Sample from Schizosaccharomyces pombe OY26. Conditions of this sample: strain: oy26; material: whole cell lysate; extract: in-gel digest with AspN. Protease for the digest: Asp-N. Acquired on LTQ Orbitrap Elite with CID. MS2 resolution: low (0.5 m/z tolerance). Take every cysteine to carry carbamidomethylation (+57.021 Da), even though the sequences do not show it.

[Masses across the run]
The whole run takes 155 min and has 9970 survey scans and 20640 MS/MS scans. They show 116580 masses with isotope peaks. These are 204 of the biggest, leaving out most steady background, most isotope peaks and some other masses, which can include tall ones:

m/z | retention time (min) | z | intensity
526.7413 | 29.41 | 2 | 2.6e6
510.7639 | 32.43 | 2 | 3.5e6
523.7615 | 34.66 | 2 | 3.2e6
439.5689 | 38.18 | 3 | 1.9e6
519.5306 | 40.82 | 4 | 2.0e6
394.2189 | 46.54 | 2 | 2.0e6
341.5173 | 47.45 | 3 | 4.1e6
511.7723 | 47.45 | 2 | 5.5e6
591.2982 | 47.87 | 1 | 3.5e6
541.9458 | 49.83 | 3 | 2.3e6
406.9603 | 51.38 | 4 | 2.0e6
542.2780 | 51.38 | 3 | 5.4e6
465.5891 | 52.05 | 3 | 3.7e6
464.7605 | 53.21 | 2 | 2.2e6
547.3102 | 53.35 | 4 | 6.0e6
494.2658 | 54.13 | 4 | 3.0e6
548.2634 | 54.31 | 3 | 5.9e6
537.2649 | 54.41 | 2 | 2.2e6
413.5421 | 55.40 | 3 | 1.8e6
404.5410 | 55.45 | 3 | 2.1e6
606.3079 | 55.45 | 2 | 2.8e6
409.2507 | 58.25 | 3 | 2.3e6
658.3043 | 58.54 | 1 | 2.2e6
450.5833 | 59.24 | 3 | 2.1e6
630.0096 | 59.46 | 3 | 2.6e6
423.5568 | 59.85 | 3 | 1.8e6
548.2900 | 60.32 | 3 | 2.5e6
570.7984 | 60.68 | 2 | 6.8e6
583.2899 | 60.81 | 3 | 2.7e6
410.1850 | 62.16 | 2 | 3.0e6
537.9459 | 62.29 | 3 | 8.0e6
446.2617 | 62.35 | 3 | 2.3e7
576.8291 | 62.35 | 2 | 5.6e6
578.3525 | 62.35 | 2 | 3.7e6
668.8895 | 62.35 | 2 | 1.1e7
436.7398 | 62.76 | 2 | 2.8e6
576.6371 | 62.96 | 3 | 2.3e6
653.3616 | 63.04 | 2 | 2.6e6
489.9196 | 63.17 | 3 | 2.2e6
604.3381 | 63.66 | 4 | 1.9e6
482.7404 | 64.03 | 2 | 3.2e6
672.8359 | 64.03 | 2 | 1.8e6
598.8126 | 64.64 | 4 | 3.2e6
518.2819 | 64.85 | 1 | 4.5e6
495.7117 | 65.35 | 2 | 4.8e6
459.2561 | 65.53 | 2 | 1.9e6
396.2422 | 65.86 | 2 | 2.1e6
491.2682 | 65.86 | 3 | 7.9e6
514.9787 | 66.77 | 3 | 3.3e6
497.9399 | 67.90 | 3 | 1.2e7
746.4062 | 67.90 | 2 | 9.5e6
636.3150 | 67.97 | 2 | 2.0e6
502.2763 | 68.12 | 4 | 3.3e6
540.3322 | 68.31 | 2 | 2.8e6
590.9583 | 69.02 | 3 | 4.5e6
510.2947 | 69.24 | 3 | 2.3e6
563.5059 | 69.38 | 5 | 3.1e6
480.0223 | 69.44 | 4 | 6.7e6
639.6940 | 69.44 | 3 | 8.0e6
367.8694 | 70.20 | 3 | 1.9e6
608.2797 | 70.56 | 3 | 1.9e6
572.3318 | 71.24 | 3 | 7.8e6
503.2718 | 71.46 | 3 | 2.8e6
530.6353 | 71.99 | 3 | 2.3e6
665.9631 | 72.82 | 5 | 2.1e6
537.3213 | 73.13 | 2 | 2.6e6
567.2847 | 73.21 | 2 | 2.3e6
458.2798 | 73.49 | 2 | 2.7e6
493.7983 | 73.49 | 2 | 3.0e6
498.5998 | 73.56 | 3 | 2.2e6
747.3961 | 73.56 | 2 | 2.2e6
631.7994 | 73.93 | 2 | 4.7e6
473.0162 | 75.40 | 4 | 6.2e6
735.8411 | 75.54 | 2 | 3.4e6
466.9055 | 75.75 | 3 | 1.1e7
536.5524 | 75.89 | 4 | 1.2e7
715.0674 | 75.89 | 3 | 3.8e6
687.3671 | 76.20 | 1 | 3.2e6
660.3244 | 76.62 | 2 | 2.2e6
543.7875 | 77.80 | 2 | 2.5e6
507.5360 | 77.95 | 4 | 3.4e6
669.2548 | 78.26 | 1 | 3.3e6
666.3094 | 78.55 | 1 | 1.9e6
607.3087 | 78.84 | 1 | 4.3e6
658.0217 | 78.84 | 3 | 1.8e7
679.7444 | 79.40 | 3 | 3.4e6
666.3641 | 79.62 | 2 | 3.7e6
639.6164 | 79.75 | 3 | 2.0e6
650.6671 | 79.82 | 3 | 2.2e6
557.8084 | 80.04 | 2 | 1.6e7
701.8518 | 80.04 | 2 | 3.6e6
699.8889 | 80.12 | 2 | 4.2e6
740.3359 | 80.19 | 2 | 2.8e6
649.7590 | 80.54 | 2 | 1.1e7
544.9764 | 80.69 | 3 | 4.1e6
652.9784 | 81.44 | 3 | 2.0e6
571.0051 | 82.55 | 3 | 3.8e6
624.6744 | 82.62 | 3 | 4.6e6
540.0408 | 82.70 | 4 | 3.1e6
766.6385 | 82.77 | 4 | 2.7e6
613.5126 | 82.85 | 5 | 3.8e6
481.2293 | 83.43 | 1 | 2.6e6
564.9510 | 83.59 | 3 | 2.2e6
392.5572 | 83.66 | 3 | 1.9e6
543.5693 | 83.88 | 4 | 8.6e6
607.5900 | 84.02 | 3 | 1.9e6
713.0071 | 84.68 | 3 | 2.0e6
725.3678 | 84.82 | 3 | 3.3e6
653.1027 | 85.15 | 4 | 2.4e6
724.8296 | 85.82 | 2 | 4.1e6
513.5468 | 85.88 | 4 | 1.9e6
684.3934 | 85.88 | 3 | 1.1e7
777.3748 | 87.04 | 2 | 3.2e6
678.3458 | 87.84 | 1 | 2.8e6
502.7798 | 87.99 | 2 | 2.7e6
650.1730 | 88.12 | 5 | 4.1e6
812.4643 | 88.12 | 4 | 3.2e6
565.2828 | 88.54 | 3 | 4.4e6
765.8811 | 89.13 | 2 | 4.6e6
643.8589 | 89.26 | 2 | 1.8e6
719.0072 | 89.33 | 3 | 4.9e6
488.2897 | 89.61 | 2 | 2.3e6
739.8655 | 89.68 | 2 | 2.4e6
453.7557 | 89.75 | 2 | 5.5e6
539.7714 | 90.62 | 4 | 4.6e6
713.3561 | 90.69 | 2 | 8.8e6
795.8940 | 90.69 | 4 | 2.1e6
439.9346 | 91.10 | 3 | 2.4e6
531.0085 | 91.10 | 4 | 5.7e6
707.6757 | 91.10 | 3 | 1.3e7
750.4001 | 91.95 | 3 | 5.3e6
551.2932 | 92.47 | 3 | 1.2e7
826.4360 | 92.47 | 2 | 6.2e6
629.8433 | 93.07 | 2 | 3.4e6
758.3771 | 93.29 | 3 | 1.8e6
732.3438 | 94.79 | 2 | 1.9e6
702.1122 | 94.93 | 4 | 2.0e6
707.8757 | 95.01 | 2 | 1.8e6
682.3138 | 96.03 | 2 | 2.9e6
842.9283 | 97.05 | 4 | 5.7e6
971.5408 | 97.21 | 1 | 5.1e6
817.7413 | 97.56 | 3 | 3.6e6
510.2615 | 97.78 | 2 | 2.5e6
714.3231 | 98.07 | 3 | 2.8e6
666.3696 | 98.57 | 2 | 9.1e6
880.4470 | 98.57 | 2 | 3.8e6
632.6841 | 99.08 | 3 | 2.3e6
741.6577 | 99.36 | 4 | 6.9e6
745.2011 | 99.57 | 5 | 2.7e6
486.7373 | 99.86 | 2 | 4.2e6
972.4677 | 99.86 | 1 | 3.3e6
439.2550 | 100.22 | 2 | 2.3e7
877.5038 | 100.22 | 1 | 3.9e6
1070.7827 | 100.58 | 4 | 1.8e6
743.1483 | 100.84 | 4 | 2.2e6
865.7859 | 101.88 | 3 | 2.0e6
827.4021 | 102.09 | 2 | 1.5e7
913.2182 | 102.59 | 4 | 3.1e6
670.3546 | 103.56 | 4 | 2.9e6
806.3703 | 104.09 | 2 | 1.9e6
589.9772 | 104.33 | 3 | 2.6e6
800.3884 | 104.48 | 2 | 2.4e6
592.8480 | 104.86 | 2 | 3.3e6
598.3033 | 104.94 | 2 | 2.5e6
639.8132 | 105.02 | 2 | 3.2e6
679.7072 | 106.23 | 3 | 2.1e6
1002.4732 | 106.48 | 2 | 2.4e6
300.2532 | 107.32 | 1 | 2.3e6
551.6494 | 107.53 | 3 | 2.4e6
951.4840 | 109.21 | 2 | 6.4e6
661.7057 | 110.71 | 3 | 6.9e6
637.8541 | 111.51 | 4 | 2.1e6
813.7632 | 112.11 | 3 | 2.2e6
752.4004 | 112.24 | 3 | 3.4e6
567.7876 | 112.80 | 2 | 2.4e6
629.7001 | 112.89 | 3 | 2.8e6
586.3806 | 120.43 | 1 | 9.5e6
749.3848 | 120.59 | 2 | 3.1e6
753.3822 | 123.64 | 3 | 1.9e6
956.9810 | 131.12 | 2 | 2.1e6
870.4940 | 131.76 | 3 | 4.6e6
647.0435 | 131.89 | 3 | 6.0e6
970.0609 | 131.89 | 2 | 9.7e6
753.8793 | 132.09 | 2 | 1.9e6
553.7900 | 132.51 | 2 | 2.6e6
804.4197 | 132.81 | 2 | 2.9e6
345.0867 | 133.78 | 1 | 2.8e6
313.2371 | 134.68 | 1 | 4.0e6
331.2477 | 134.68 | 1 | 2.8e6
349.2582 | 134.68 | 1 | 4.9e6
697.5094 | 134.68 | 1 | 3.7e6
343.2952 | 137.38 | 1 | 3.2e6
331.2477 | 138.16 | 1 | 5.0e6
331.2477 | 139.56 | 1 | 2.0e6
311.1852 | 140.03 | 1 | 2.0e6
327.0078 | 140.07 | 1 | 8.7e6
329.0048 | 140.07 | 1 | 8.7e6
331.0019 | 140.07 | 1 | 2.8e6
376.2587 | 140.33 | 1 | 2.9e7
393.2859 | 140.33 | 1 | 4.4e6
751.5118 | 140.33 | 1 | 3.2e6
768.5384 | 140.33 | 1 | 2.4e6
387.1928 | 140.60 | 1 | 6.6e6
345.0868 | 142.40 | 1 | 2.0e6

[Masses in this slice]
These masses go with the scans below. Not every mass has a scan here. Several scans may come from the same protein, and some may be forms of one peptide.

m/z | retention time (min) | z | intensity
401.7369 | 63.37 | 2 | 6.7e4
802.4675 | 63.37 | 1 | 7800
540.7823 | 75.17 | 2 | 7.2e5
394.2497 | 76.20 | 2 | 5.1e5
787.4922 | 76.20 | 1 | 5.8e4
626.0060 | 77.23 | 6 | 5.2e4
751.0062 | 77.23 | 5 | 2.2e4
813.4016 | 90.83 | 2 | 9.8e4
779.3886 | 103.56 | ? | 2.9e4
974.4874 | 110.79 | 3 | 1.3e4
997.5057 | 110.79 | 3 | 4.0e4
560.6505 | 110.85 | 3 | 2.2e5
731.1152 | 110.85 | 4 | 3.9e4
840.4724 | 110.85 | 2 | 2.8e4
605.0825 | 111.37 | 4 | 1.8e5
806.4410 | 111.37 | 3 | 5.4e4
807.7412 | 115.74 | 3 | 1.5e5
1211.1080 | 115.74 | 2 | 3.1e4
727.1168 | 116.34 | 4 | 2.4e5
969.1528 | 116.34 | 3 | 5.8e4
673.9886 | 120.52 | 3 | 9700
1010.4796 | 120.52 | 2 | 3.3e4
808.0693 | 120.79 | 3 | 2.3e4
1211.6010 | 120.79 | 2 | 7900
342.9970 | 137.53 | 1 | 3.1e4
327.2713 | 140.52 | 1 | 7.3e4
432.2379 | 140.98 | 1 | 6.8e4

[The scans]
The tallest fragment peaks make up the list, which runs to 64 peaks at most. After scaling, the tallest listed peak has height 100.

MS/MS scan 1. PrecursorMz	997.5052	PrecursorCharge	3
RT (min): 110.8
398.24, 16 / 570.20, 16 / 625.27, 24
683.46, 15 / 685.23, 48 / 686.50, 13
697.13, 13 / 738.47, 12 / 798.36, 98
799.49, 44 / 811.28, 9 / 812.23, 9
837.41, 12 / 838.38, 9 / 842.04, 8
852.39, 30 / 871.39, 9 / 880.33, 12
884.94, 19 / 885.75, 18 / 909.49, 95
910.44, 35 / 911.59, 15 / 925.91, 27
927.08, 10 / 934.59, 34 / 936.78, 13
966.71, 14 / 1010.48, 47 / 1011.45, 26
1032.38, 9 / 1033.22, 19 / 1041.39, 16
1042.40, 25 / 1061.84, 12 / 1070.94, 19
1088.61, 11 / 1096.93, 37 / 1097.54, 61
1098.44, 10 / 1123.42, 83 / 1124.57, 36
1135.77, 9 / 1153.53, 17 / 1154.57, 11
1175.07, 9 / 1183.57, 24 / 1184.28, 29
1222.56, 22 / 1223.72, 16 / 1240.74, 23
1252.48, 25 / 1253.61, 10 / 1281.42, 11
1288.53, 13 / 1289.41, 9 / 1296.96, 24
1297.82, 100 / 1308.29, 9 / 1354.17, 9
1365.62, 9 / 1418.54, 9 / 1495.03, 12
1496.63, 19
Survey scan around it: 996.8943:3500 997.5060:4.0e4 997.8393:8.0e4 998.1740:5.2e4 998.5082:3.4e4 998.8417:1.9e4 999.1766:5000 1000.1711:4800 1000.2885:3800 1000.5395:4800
ID: DANRIDIPNGSVLENCVITGNLNILEH [99%]
From: Probable UTP--glucose-1-phosphate uridylyltransferase (fyu1, P78811)
Annotated peaks: b7 798.36; y8 909.49; y10 1123.42; y20++ 1097.54; b6 685.23; y9 1010.48; b7 iso1 799.49; y10 iso1 1124.57; y8 iso1 910.44; b17++ 934.59; y7 852.39; y9 iso1 1011.45; b12 1252.48; b24++ 1296.96; b22++ 1183.57; y5 625.27; b23++ 1240.74; y11 1222.56; b16++ 884.94; y13 1496.63; b11 or y21++ 1153.53; y3 398.24; b19++ 1041.39; b5 570.20; y11 iso1 1223.72; b13++ 683.46; y6 738.47; b12 iso1 1253.61; b13 1365.62; b25++ 1354.17

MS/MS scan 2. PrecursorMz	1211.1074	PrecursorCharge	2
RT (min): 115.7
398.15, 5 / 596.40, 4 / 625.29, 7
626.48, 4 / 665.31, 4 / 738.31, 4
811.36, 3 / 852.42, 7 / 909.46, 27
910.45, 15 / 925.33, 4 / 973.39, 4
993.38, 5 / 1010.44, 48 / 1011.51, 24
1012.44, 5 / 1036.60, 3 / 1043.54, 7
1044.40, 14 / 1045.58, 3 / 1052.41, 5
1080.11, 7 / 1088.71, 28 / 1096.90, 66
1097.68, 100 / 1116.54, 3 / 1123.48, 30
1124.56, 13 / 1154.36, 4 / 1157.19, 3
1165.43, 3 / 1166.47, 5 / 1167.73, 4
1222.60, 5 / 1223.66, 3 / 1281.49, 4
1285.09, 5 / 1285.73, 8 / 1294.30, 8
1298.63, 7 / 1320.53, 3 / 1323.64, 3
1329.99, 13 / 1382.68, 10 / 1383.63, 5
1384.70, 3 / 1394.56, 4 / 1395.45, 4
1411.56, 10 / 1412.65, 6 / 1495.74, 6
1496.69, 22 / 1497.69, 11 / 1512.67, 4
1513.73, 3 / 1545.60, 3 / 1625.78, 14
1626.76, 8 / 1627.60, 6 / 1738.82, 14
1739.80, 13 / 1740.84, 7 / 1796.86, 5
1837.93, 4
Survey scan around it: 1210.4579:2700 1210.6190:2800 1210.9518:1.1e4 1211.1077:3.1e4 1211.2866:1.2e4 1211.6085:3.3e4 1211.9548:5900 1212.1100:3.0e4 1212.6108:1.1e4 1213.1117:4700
Compared with scan 1, this peptide measures about 569.29 Da lighter. Recurring here: that scan's y5, y6, y7, y8, y9, y10, y11 and y13.
ID: DIPNGSVLENCVITGNLNILEH [99%]
From: Probable UTP--glucose-1-phosphate uridylyltransferase (fyu1, P78811)
Annotated peaks: y20++ 1096.90; y9 1010.44; y10 1123.48; y8 909.46; y9 iso1 1011.51; y13 1496.69; y8 iso1 910.45; y15 1738.82; y14 1625.78; y10 iso1 1124.56; y15 iso1 1739.80; y13 iso1 1497.69; y12 1382.68; b13 1411.56; y14 iso1 1626.76; y5 625.29; y7 852.42; b12 1298.63; b13 iso1 1412.65; b14-NH3 1495.74; y11 1222.60; y9-NH3 993.38; y3 398.15; b17 1796.86; b12-NH3 1281.49; b7-H2O 665.31; b9 925.33; y16 1837.93; y6 738.31; b13-NH3 1394.56; b14 1512.67; b13-NH3 iso1 1395.45; b14 iso1 1513.73; y11 iso1 1223.66

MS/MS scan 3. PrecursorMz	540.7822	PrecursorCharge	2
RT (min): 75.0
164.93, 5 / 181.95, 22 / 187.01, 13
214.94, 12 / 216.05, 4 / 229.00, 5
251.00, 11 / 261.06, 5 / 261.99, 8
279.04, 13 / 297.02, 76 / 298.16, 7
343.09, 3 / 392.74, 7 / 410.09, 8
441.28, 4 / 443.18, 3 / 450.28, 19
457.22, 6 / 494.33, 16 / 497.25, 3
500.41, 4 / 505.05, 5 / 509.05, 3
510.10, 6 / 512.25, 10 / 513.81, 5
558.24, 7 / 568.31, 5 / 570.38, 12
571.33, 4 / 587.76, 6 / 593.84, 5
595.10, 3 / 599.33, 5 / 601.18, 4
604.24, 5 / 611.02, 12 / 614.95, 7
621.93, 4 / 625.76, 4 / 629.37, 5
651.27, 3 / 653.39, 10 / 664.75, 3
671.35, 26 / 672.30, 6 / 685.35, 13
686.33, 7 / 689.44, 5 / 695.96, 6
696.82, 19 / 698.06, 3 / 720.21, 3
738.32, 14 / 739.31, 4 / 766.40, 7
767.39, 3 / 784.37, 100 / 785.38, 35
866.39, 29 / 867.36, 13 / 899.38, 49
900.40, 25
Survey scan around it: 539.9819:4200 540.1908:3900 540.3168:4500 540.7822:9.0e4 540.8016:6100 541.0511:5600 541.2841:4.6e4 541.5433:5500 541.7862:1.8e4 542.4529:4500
ID: DVKGGTLIDY [99%]
From: Probable UTP--glucose-1-phosphate uridylyltransferase (fyu1, P78811)
Annotated peaks: b8 784.37; y2 297.02; b9 899.38; b8 iso1 785.38; y8 866.39; b7 671.35; b9 iso1 900.40; y1 181.95; b9++ 450.28; y7 738.32; y8 iso1 867.36; a2 187.01; y2-H2O 279.04; b2 214.94; y3 410.09; b8-H2O 766.40; b6 558.24; b5 457.22; b7 iso1 672.30; y7 iso1 739.31; y7-H2O 720.21; b3 343.09

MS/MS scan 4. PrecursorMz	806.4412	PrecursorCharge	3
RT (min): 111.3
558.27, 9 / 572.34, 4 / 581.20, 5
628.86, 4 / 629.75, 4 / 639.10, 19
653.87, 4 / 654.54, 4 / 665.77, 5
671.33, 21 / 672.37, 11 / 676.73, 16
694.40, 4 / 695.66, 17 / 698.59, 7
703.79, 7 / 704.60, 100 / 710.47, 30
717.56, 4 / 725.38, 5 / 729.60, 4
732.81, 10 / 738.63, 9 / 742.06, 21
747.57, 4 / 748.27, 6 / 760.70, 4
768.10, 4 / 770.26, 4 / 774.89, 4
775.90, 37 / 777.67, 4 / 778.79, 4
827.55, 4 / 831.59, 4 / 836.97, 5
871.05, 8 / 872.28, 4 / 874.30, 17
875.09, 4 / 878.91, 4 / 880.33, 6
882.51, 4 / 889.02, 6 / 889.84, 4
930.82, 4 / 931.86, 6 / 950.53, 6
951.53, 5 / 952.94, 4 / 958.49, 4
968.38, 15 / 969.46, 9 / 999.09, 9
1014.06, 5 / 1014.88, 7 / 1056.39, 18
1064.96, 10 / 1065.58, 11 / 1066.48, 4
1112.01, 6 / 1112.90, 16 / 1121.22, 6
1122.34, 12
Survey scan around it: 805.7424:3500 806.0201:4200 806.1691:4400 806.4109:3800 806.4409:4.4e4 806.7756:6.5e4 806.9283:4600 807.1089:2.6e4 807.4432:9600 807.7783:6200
ID: DFSAHIPSIPKILELDHLTITG [99%]
From: Probable UTP--glucose-1-phosphate uridylyltransferase (fyu1, P78811)
Annotated peaks: b13++ or b19+++ 710.47; b6 671.33; y16++ 874.30; b18+++ or y12++ 676.73; b9 968.38; b10 1065.58; b6 iso1 672.37; b19++ 1064.96; b5 558.27; b9 iso1 969.46; y18++ 999.09; b9-H2O 950.53; b10 iso1 1066.48

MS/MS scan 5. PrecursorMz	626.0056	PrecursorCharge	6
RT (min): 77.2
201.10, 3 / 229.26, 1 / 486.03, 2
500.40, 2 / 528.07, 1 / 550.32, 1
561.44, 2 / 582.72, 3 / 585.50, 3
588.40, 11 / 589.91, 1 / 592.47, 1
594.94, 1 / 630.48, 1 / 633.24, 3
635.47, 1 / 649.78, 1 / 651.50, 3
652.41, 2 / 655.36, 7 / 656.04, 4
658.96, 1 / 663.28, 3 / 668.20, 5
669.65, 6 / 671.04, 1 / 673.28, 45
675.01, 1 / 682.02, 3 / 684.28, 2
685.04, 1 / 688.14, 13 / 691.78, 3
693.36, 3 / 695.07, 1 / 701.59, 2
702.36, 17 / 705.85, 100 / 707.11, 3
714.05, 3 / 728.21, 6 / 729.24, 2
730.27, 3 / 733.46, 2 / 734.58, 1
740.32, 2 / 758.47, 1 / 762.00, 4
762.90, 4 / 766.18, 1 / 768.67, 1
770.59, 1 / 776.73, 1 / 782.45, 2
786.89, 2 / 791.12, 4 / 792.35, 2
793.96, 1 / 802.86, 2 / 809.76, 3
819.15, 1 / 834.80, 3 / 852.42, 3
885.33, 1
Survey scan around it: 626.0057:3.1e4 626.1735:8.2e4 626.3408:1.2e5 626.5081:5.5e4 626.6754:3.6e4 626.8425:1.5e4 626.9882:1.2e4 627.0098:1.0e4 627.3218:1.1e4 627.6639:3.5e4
ID: DLYSINHGQVEMNPRRFGGTAPLVKLGAHFKKVA [90%]
From: Probable UTP--glucose-1-phosphate uridylyltransferase (fyu1, P78811)
Annotated peaks: b18+++ 705.85; b6-H2O 688.14; y12++ 656.04; a2 201.10

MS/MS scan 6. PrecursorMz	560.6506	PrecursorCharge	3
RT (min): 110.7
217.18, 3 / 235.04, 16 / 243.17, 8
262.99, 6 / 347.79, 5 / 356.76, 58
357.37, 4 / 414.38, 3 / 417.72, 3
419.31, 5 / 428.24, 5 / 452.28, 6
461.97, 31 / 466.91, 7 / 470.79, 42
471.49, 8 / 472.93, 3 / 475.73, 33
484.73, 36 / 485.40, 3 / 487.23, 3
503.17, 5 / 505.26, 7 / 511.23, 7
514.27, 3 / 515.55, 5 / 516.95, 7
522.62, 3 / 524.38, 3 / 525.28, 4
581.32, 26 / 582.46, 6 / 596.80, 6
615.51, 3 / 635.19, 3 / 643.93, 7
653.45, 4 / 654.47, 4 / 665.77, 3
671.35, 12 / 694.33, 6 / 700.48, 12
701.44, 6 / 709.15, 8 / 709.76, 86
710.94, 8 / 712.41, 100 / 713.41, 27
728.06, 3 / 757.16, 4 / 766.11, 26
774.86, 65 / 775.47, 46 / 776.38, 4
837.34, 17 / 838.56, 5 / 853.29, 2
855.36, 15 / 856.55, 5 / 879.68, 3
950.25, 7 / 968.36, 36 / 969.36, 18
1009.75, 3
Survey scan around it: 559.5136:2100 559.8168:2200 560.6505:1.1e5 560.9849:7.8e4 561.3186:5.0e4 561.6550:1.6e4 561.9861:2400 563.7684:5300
Relative to scan 4, the neutral mass is about 737.37 Da lighter. Shared peaks include scan 4's b6 and b9. Shifted by that mass, divided by the ion's charge: scan 4's y16++ to 505.26 (y9++ here).
ID: DFSAHIPSIPKILEL [99%]
From: Probable UTP--glucose-1-phosphate uridylyltransferase (fyu1, P78811)
Annotated peaks: y6 712.41; y13++ 709.76; b14++ 774.86; y6++ 356.76; b9 968.36; b9++ 484.73; b9-H2O++ 475.73; y6 iso1 713.41; b14-H2O++ 766.11; b9 iso1 969.36; b8-H2O 837.34; a2 235.04; b8 855.36; y13-H2O++ 700.48; b6 671.35; y2-H2O 243.17; y9++ 505.26; b2 262.99; b8 iso1 856.55; b8++ 428.24; y5 615.51; y4 487.23

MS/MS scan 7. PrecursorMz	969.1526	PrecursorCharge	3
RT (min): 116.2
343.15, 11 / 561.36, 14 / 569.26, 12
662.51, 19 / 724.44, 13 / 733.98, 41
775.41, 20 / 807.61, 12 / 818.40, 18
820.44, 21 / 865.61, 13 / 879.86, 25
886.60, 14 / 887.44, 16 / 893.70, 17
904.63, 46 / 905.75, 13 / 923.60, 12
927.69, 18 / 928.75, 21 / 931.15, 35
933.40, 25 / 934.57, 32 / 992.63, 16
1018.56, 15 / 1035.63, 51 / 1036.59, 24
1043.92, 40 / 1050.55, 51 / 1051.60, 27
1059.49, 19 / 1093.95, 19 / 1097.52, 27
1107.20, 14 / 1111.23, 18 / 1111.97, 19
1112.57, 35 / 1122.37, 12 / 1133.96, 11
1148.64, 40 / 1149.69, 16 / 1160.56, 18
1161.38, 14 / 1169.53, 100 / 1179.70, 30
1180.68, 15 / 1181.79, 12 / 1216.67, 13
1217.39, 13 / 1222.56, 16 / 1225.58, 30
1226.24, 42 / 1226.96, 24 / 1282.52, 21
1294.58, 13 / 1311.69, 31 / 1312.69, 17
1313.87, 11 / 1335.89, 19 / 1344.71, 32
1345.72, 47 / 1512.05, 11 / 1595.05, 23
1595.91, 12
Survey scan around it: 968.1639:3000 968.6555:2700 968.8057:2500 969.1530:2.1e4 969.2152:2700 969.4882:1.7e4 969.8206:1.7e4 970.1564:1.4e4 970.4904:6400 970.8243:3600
ID: DLNILNHMVETNAEYLMELTNKTKA [99%]
From: Probable UTP--glucose-1-phosphate uridylyltransferase (fyu1, P78811)
Annotated peaks: y20++ 1169.53; b9 1050.55; y9 1035.63; y8 904.63; y10 1148.64; y18++ 1043.92; y24+++ 931.15; b23++ 1344.71; y11 1311.69; b10 1179.70; y21++ 1225.58; b9 iso1 1051.60; b15++ 879.86; y9 iso1 1036.59; b7 820.44; y16++ 928.75; y22++ 1282.52; y7 775.41; y6 662.51; y19++ 1111.97; b23-H2O++ 1335.89; y11 iso1 1312.69; y10 iso1 1149.69; b17-H2O++ 992.63; b10 iso1 1180.68; y9-NH3 1018.56; y5 561.36; y8-H2O 886.60; b13-H2O++ 724.44; y21-H2O++ 1216.67; y8 iso1 905.75; b5 569.26; b3 343.15

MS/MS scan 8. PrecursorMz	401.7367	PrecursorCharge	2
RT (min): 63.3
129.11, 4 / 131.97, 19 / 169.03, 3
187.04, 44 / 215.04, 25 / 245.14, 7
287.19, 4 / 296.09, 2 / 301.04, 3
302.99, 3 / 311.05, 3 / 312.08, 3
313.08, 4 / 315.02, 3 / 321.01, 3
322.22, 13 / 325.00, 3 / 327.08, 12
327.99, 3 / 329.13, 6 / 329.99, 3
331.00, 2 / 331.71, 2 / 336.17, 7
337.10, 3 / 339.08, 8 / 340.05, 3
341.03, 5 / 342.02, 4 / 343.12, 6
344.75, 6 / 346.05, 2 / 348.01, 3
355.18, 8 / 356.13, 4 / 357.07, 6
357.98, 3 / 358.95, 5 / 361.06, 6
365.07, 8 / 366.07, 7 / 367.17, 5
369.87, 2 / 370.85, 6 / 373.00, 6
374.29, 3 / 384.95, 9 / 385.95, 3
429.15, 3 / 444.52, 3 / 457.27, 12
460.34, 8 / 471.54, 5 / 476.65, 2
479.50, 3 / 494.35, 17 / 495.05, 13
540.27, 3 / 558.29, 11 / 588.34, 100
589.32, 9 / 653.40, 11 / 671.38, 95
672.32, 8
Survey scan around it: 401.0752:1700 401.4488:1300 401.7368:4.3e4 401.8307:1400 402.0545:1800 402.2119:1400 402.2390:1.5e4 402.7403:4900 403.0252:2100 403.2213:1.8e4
Relative to scan 3, the neutral mass is about 278.09 Da lighter. Shared peaks include that scan's b2, b3, b5, b6 and b7. Moved by the same mass: scan 3's y3 to 131.97 (y1 here), y7 to 460.34 (y5 here), y8 to 588.34 (y6 here).
ID: DVKGGTLI [95%]
From: Probable UTP--glucose-1-phosphate uridylyltransferase (fyu1, P78811)
Annotated peaks: y6 588.34; b7 671.38; a2 187.04; b2 215.04; y1 131.97; b5 457.27; b6 558.29; b7-H2O 653.40; y6 iso1 589.32; y5 460.34; b7 iso1 672.32; y2 245.14; b3 343.12; b6-H2O 540.27

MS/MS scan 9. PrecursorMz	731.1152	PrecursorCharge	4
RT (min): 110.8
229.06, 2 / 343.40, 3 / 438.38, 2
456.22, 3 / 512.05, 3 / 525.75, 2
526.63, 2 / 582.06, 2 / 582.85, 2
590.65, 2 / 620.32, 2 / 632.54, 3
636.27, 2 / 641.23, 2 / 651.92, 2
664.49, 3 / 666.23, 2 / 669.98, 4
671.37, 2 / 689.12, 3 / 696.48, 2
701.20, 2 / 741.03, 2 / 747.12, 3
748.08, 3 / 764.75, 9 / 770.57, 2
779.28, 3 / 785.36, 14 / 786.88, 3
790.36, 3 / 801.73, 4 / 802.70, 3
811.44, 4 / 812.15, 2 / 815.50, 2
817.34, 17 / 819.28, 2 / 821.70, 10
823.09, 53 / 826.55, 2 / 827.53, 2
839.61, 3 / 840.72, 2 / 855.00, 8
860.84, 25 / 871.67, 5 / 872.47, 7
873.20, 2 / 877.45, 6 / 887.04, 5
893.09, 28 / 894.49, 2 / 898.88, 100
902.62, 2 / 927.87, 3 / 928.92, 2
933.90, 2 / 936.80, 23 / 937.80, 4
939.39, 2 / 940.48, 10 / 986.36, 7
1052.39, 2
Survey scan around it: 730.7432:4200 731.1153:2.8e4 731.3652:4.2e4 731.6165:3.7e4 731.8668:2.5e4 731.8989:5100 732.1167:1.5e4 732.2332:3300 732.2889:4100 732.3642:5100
ID: DLNILNHMVETNAEYLM[Oxidation]ELTNKTKA [98%]
From: Probable UTP--glucose-1-phosphate uridylyltransferase (fyu1, P78811)
Annotated peaks: y23+++ 898.88; y21+++ 823.09; y22+++ 860.84; y16++ 936.80; y20+++ 785.36; y14++ 821.70; y13++ 764.75; y11++ 664.49; b4 456.22

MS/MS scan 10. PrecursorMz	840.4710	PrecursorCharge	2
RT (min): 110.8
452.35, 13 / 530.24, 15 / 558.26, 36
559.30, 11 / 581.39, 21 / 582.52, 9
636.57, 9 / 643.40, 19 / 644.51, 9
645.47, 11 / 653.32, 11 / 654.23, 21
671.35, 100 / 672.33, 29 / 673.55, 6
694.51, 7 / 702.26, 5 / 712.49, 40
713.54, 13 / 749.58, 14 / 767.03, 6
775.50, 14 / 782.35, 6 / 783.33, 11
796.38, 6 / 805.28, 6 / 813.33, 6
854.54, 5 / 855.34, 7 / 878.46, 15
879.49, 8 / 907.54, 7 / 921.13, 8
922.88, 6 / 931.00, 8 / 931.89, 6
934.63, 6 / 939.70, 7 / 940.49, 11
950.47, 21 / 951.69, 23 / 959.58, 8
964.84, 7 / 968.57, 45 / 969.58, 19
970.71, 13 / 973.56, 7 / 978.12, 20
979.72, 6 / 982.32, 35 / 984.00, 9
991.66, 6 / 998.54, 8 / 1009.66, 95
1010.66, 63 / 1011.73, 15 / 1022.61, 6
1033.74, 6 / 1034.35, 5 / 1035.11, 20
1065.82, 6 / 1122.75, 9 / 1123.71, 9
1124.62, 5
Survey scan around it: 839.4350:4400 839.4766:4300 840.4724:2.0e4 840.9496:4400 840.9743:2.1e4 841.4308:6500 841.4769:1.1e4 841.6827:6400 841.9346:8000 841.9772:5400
Same neutral mass as scan 6, at another charge and at about the same time. Recurring here: scan 6's b6, b8, b9 and y6.
ID: DFSAHIPSIPKILEL [99%]
From: Probable UTP--glucose-1-phosphate uridylyltransferase (fyu1, P78811)
Annotated peaks: b6 671.35; y9 1009.66; y9 iso1 1010.66; b9 968.57; y6 712.49; b5 558.26; b6 iso1 672.33; b9-H2O 950.47; b9 iso1 969.58; a6 643.40; a5 530.24; y6 iso1 713.54; b5 iso1 559.30; a9 940.49; b6-H2O 653.32; y10 1122.75; y6-H2O 694.51; b8 855.34; y9-H2O 991.66

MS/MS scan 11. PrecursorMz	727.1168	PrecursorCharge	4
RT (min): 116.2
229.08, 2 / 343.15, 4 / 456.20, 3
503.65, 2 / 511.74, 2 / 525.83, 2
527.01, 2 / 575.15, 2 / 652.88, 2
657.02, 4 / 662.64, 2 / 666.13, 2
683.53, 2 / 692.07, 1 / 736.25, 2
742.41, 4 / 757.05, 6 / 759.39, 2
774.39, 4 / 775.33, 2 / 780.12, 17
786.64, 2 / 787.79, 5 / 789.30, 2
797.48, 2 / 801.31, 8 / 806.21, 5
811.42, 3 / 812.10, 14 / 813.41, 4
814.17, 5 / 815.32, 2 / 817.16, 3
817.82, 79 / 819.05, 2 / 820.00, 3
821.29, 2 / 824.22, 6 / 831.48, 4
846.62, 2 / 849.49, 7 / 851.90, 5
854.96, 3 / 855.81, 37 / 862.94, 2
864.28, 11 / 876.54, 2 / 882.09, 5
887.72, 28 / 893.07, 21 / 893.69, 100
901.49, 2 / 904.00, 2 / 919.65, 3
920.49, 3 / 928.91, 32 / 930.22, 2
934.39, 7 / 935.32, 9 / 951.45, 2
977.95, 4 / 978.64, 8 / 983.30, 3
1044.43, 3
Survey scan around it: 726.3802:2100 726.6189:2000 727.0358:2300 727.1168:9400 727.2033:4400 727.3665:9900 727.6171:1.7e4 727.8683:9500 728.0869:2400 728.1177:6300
Relative to scan 9, this peptide measures about 15.99 Da lighter. The peaks in common include that scan's b4. Moved by the same mass, divided by the ion's charge: scan 9's y14++ to 813.41, y16++ to 928.91, y20+++ to 780.12, y21+++ to 817.82, y23+++ to 893.07.
ID: DLNILNHMVETNAEYLMELTNKTKA [99%]
From: Probable UTP--glucose-1-phosphate uridylyltransferase (fyu1, P78811)
Annotated peaks: y21+++ 817.82; y16++ 928.91; y23+++ 893.07; y20+++ 780.12; y15++ 864.28; b8-NH3 934.39; y14++ 813.41; y17++ 977.95; b3 343.15; b4 456.20; b2 229.08

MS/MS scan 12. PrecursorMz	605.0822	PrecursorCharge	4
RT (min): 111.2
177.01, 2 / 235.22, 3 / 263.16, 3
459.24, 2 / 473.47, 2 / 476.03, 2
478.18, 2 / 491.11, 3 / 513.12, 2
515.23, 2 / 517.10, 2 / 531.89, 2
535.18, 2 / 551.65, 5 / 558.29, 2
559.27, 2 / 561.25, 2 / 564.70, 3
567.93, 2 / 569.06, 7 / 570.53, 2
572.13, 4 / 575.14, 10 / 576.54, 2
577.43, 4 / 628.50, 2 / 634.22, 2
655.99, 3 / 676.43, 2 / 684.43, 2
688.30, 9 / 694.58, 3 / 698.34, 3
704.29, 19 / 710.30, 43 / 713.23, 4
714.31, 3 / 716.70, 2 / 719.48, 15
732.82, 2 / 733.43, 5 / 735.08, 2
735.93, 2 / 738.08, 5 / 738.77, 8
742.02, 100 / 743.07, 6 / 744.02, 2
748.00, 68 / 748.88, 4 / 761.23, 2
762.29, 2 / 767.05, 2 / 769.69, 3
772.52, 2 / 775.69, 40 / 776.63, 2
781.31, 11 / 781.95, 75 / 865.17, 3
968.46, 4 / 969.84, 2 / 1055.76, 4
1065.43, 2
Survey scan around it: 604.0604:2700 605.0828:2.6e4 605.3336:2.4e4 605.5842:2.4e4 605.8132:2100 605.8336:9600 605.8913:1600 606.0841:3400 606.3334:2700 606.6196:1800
ID: DFSAHIPSIPKILELDHLTITG [90%]
From: Probable UTP--glucose-1-phosphate uridylyltransferase (fyu1, P78811)
Annotated peaks: y14++ 781.95; b20+++ 748.00; b13++ or b19+++ 710.30; b19-H2O+++ 704.29; y20+++ 719.48; b9 968.46; a2 235.22; b2 263.16; b5 558.29

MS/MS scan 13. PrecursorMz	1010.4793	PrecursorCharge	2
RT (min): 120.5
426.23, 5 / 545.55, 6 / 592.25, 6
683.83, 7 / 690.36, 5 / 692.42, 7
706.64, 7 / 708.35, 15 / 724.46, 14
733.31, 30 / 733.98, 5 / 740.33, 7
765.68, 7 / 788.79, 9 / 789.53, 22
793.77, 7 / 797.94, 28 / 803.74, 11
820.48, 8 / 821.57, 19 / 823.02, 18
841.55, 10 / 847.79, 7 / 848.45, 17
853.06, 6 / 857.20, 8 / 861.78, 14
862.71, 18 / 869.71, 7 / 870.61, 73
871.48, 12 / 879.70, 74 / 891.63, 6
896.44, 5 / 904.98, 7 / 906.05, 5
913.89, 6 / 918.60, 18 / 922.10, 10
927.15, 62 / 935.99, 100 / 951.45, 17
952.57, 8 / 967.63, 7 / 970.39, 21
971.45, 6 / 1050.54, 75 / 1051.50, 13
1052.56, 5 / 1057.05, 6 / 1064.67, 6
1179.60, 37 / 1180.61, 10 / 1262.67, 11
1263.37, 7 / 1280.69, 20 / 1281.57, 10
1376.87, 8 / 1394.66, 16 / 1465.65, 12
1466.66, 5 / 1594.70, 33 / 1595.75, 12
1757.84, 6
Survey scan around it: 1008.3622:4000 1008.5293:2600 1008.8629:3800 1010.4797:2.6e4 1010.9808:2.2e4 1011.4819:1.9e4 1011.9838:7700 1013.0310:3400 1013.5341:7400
Compared with scan 7, this peptide measures about 885.49 Da lighter. Shared peaks include that scan's b7, b9, b10 and b15++. Moved by the same mass: that scan's y11 to 426.23 (y3 here).
ID: DLNILNHMVETNAEYLM [99%]
From: Probable UTP--glucose-1-phosphate uridylyltransferase (fyu1, P78811)
Annotated peaks: b16++ 935.99; b9 1050.54; b15++ 879.70; b15-H2O++ 870.61; b16-H2O++ 927.15; b10 1179.60; b14 1594.70; b13++ 733.31; b14++ 797.94; y8 970.39; b11 1280.69; b8 951.45; b12 1394.66; b13 1465.65; b14 iso1 1595.75; b11-H2O 1262.67; b10 iso1 1180.61; y7 841.55; b11 iso1 1281.57; b8 iso1 952.57; b7 820.48; y6 740.33; y8 iso1 971.45; b15 1757.84; y15++ 896.44; y3 426.23; b13 iso1 1466.66

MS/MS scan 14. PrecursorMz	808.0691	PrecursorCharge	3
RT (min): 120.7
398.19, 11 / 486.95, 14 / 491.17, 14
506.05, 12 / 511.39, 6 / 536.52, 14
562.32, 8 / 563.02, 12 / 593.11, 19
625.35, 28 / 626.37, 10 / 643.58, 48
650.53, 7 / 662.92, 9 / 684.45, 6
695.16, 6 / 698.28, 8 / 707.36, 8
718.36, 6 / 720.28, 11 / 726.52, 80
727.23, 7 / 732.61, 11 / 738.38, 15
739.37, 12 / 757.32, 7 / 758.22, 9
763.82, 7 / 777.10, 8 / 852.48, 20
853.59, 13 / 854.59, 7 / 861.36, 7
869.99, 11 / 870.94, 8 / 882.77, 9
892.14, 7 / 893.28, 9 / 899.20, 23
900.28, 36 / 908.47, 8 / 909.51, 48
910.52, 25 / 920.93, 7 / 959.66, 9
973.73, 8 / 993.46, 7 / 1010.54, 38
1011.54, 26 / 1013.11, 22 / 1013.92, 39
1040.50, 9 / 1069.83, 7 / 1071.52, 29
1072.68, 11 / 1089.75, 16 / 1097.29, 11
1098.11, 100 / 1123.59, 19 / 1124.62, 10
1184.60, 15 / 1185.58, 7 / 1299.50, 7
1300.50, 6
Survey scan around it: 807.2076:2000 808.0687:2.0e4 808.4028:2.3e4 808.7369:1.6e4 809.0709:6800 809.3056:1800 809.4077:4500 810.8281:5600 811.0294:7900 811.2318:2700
Relative to scan 2, this peptide measures about 0.99 Da heavier. Shared peaks include that scan's y3, y5, y6, y7, y8, y9 and y10.
ID: DIPN[Deamidated]GSVLENCVITGNLNILEH [85%] / none of these [15%]
From: Probable UTP--glucose-1-phosphate uridylyltransferase (fyu1, P78811)
Annotated peaks: y8 909.51; y9 1010.54; y5 625.35; y9 iso1 1011.54; y8 iso1 910.52; b19++ 1013.11; y7 852.48; y10 1123.59; y6 738.38; y7 iso1 853.59; y9++ 506.05; y3 398.19; y15++ 869.99; y10 iso1 1124.62; y5 iso1 626.37; b10 1040.50; b15-H2O++ 777.10; b9-H2O 908.47; y10++ 562.32; b12++ 650.53; y9-NH3 993.46; b14++ 757.32; b12 1299.50; b20++ 1069.83; b12 iso1 1300.50; b7 684.45; y4 511.39

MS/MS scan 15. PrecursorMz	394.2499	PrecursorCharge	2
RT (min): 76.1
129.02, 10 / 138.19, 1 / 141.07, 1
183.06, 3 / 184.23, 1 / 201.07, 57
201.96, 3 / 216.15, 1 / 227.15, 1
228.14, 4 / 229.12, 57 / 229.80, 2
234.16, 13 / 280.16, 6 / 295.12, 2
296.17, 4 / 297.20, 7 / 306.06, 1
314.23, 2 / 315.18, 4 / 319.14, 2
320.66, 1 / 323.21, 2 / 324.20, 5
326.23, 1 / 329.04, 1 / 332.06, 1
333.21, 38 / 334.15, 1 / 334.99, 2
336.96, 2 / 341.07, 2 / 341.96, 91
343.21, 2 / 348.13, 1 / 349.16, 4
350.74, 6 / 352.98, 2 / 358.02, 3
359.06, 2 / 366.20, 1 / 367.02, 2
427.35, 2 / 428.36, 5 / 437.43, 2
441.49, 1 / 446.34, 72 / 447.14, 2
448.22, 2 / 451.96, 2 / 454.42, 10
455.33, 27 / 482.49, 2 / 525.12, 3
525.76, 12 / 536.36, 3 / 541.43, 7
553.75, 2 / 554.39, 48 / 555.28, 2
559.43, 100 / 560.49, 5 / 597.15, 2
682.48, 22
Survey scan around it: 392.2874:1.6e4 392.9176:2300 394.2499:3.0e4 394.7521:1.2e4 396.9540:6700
ID: DLLLVKS [99%]
From: Probable UTP--glucose-1-phosphate uridylyltransferase (fyu1, P78811)
Annotated peaks: y5 559.43; b6++ 341.96; y4 446.34; b2 229.12; a2 201.07; b5 554.39; y3 333.21; b4 455.33; b6 682.48; y2 234.16; y5-H2O 541.43; b3-H2O 324.20; y5 iso1 560.49; y4-H2O 428.36; y3-H2O 315.18; b5-H2O 536.36; a4 427.35; a3 314.23; b4-H2O 437.43; b5 iso1 555.28

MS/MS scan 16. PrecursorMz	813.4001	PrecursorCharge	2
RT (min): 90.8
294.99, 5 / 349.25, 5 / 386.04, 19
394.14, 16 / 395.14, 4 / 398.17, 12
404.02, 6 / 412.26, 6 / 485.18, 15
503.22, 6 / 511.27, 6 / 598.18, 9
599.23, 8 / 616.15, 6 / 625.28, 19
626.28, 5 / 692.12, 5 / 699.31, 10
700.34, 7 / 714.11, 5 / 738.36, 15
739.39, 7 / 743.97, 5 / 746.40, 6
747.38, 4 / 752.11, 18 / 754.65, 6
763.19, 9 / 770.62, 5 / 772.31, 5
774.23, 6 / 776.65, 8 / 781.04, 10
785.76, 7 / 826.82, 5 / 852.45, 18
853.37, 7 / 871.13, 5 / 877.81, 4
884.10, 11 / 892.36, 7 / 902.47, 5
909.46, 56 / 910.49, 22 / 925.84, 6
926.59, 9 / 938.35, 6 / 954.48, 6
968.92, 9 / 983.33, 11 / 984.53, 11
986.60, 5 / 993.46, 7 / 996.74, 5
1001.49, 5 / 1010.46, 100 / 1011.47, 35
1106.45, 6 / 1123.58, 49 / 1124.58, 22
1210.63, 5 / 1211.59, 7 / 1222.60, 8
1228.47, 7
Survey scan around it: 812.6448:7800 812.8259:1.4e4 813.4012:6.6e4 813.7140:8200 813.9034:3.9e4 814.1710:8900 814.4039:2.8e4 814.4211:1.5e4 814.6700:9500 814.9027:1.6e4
Relative to scan 2, this peptide measures about 795.41 Da lighter. The peaks in common include that scan's y3, y5, y6, y7, y8, y9, y10 and y11. Shifted by that mass: scan 2's b12 to 503.22 (b4 here), b13 to 616.15 (b5 here), b17 to 1001.49 (b9 here).
ID: ENCVITGNLNILEH [99%]
From: Probable UTP--glucose-1-phosphate uridylyltransferase (fyu1, P78811)
Annotated peaks: y9 1010.46; y8 909.46; y10 1123.58; y9 iso1 1011.47; y8 iso1 910.49; y10 iso1 1124.58; b3-H2O 386.04; y5 625.28; y7 852.45; y6 738.36; b4-H2O 485.18; y3 398.17; b9-H2O 983.33; b6-H2O 699.31; b5-H2O 598.18; y11 1222.60; y9-NH3 993.46; b11-NH3 1211.59; y7 iso1 853.37; y6 iso1 739.39; y8-NH3 892.36; b11 1228.47; b7 774.23; b4 503.22; y10-NH3 1106.45; b5 616.15; y4 511.27; b3 404.02; b9 1001.49; b11-H2O 1210.63; y5 iso1 626.28

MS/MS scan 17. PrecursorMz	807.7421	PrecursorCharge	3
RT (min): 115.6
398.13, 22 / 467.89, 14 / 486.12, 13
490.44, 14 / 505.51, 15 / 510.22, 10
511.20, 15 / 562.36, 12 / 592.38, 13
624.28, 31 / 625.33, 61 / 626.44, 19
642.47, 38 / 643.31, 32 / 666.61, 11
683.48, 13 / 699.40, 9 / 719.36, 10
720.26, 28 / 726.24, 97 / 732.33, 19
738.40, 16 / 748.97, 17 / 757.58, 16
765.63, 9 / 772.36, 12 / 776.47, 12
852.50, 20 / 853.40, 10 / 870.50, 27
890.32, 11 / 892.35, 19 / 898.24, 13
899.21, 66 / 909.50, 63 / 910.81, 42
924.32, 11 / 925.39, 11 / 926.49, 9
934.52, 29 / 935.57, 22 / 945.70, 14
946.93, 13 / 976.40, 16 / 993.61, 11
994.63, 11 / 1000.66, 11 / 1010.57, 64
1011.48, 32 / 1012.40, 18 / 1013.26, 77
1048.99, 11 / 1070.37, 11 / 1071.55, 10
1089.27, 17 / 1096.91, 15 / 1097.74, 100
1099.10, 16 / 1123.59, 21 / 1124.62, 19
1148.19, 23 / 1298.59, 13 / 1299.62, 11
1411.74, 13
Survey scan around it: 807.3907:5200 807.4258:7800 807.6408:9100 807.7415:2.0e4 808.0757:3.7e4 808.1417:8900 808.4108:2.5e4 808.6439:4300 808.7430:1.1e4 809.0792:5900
The same neutral mass as scan 2, at another charge and at about the same time. The peaks in common include scan 2's y3, y5, y6, y7, y8, y9, y10 and y20++.
ID: DIPNGSVLENCVITGNLNILEH [99%]
From: Probable UTP--glucose-1-phosphate uridylyltransferase (fyu1, P78811)
Annotated peaks: b17++ 899.21; y9 1010.57; y8 909.50; y5 625.33; y9 iso1 1011.48; y3 398.13; y10 1123.59; y7 852.50; y5 iso1 626.44; y10 iso1 1124.62; y13++ 748.97; y6 738.40; y4 511.20; y20++ 1096.91; b12 1298.59; b13 1411.74; b15-H2O++ 776.47; y10++ 562.36; y19++ 1048.99; b12 iso1 1299.62; y7 iso1 853.40

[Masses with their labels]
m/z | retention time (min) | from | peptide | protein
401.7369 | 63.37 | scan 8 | DVKGGTLI | fyu1
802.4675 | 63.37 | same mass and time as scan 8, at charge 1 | DVKGGTLI | fyu1
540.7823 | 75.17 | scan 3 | DVKGGTLIDY | fyu1
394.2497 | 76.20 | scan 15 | DLLLVKS | fyu1
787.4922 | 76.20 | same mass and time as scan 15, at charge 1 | DLLLVKS | fyu1
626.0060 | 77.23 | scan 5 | DLYSINHGQVEMNPRRFGGTAPLVKLGAHFKKVA | fyu1
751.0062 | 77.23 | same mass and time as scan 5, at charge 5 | DLYSINHGQVEMNPRRFGGTAPLVKLGAHFKKVA | fyu1
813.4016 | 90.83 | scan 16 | ENCVITGNLNILEH | fyu1
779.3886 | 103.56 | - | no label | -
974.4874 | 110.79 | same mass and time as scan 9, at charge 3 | DLNILNHMVETNAEYLM[Oxidation]ELTNKTKA | fyu1
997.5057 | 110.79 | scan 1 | DANRIDIPNGSVLENCVITGNLNILEH | fyu1
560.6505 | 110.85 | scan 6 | DFSAHIPSIPKILEL | fyu1
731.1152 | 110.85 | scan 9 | DLNILNHMVETNAEYLM[Oxidation]ELTNKTKA | fyu1
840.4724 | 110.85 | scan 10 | DFSAHIPSIPKILEL | fyu1
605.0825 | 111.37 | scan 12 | DFSAHIPSIPKILELDHLTITG | fyu1
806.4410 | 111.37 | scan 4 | DFSAHIPSIPKILELDHLTITG | fyu1
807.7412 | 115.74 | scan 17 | DIPNGSVLENCVITGNLNILEH | fyu1
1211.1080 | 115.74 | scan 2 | DIPNGSVLENCVITGNLNILEH | fyu1
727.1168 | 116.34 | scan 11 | DLNILNHMVETNAEYLMELTNKTKA | fyu1
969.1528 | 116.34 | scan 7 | DLNILNHMVETNAEYLMELTNKTKA | fyu1
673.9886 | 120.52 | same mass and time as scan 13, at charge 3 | DLNILNHMVETNAEYLM | fyu1
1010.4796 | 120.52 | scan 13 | DLNILNHMVETNAEYLM | fyu1
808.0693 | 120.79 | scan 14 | DIPN[Deamidated]GSVLENCVITGNLNILEH | fyu1
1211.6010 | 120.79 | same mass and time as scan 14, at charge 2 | DIPN[Deamidated]GSVLENCVITGNLNILEH | fyu1
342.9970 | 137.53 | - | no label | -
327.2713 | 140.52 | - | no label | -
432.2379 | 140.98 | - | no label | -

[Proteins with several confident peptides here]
- Scans 1, 2, 3, 4, 5, 6, 7, 8, 9, 10, 11, 12, 13, 14, 15, 16 and 17: 11 peptides of Probable UTP--glucose-1-phosphate uridylyltransferase (fyu1, P78811). These scans cover residues 259-293, 398-460 and 480-506 of its 506 residues.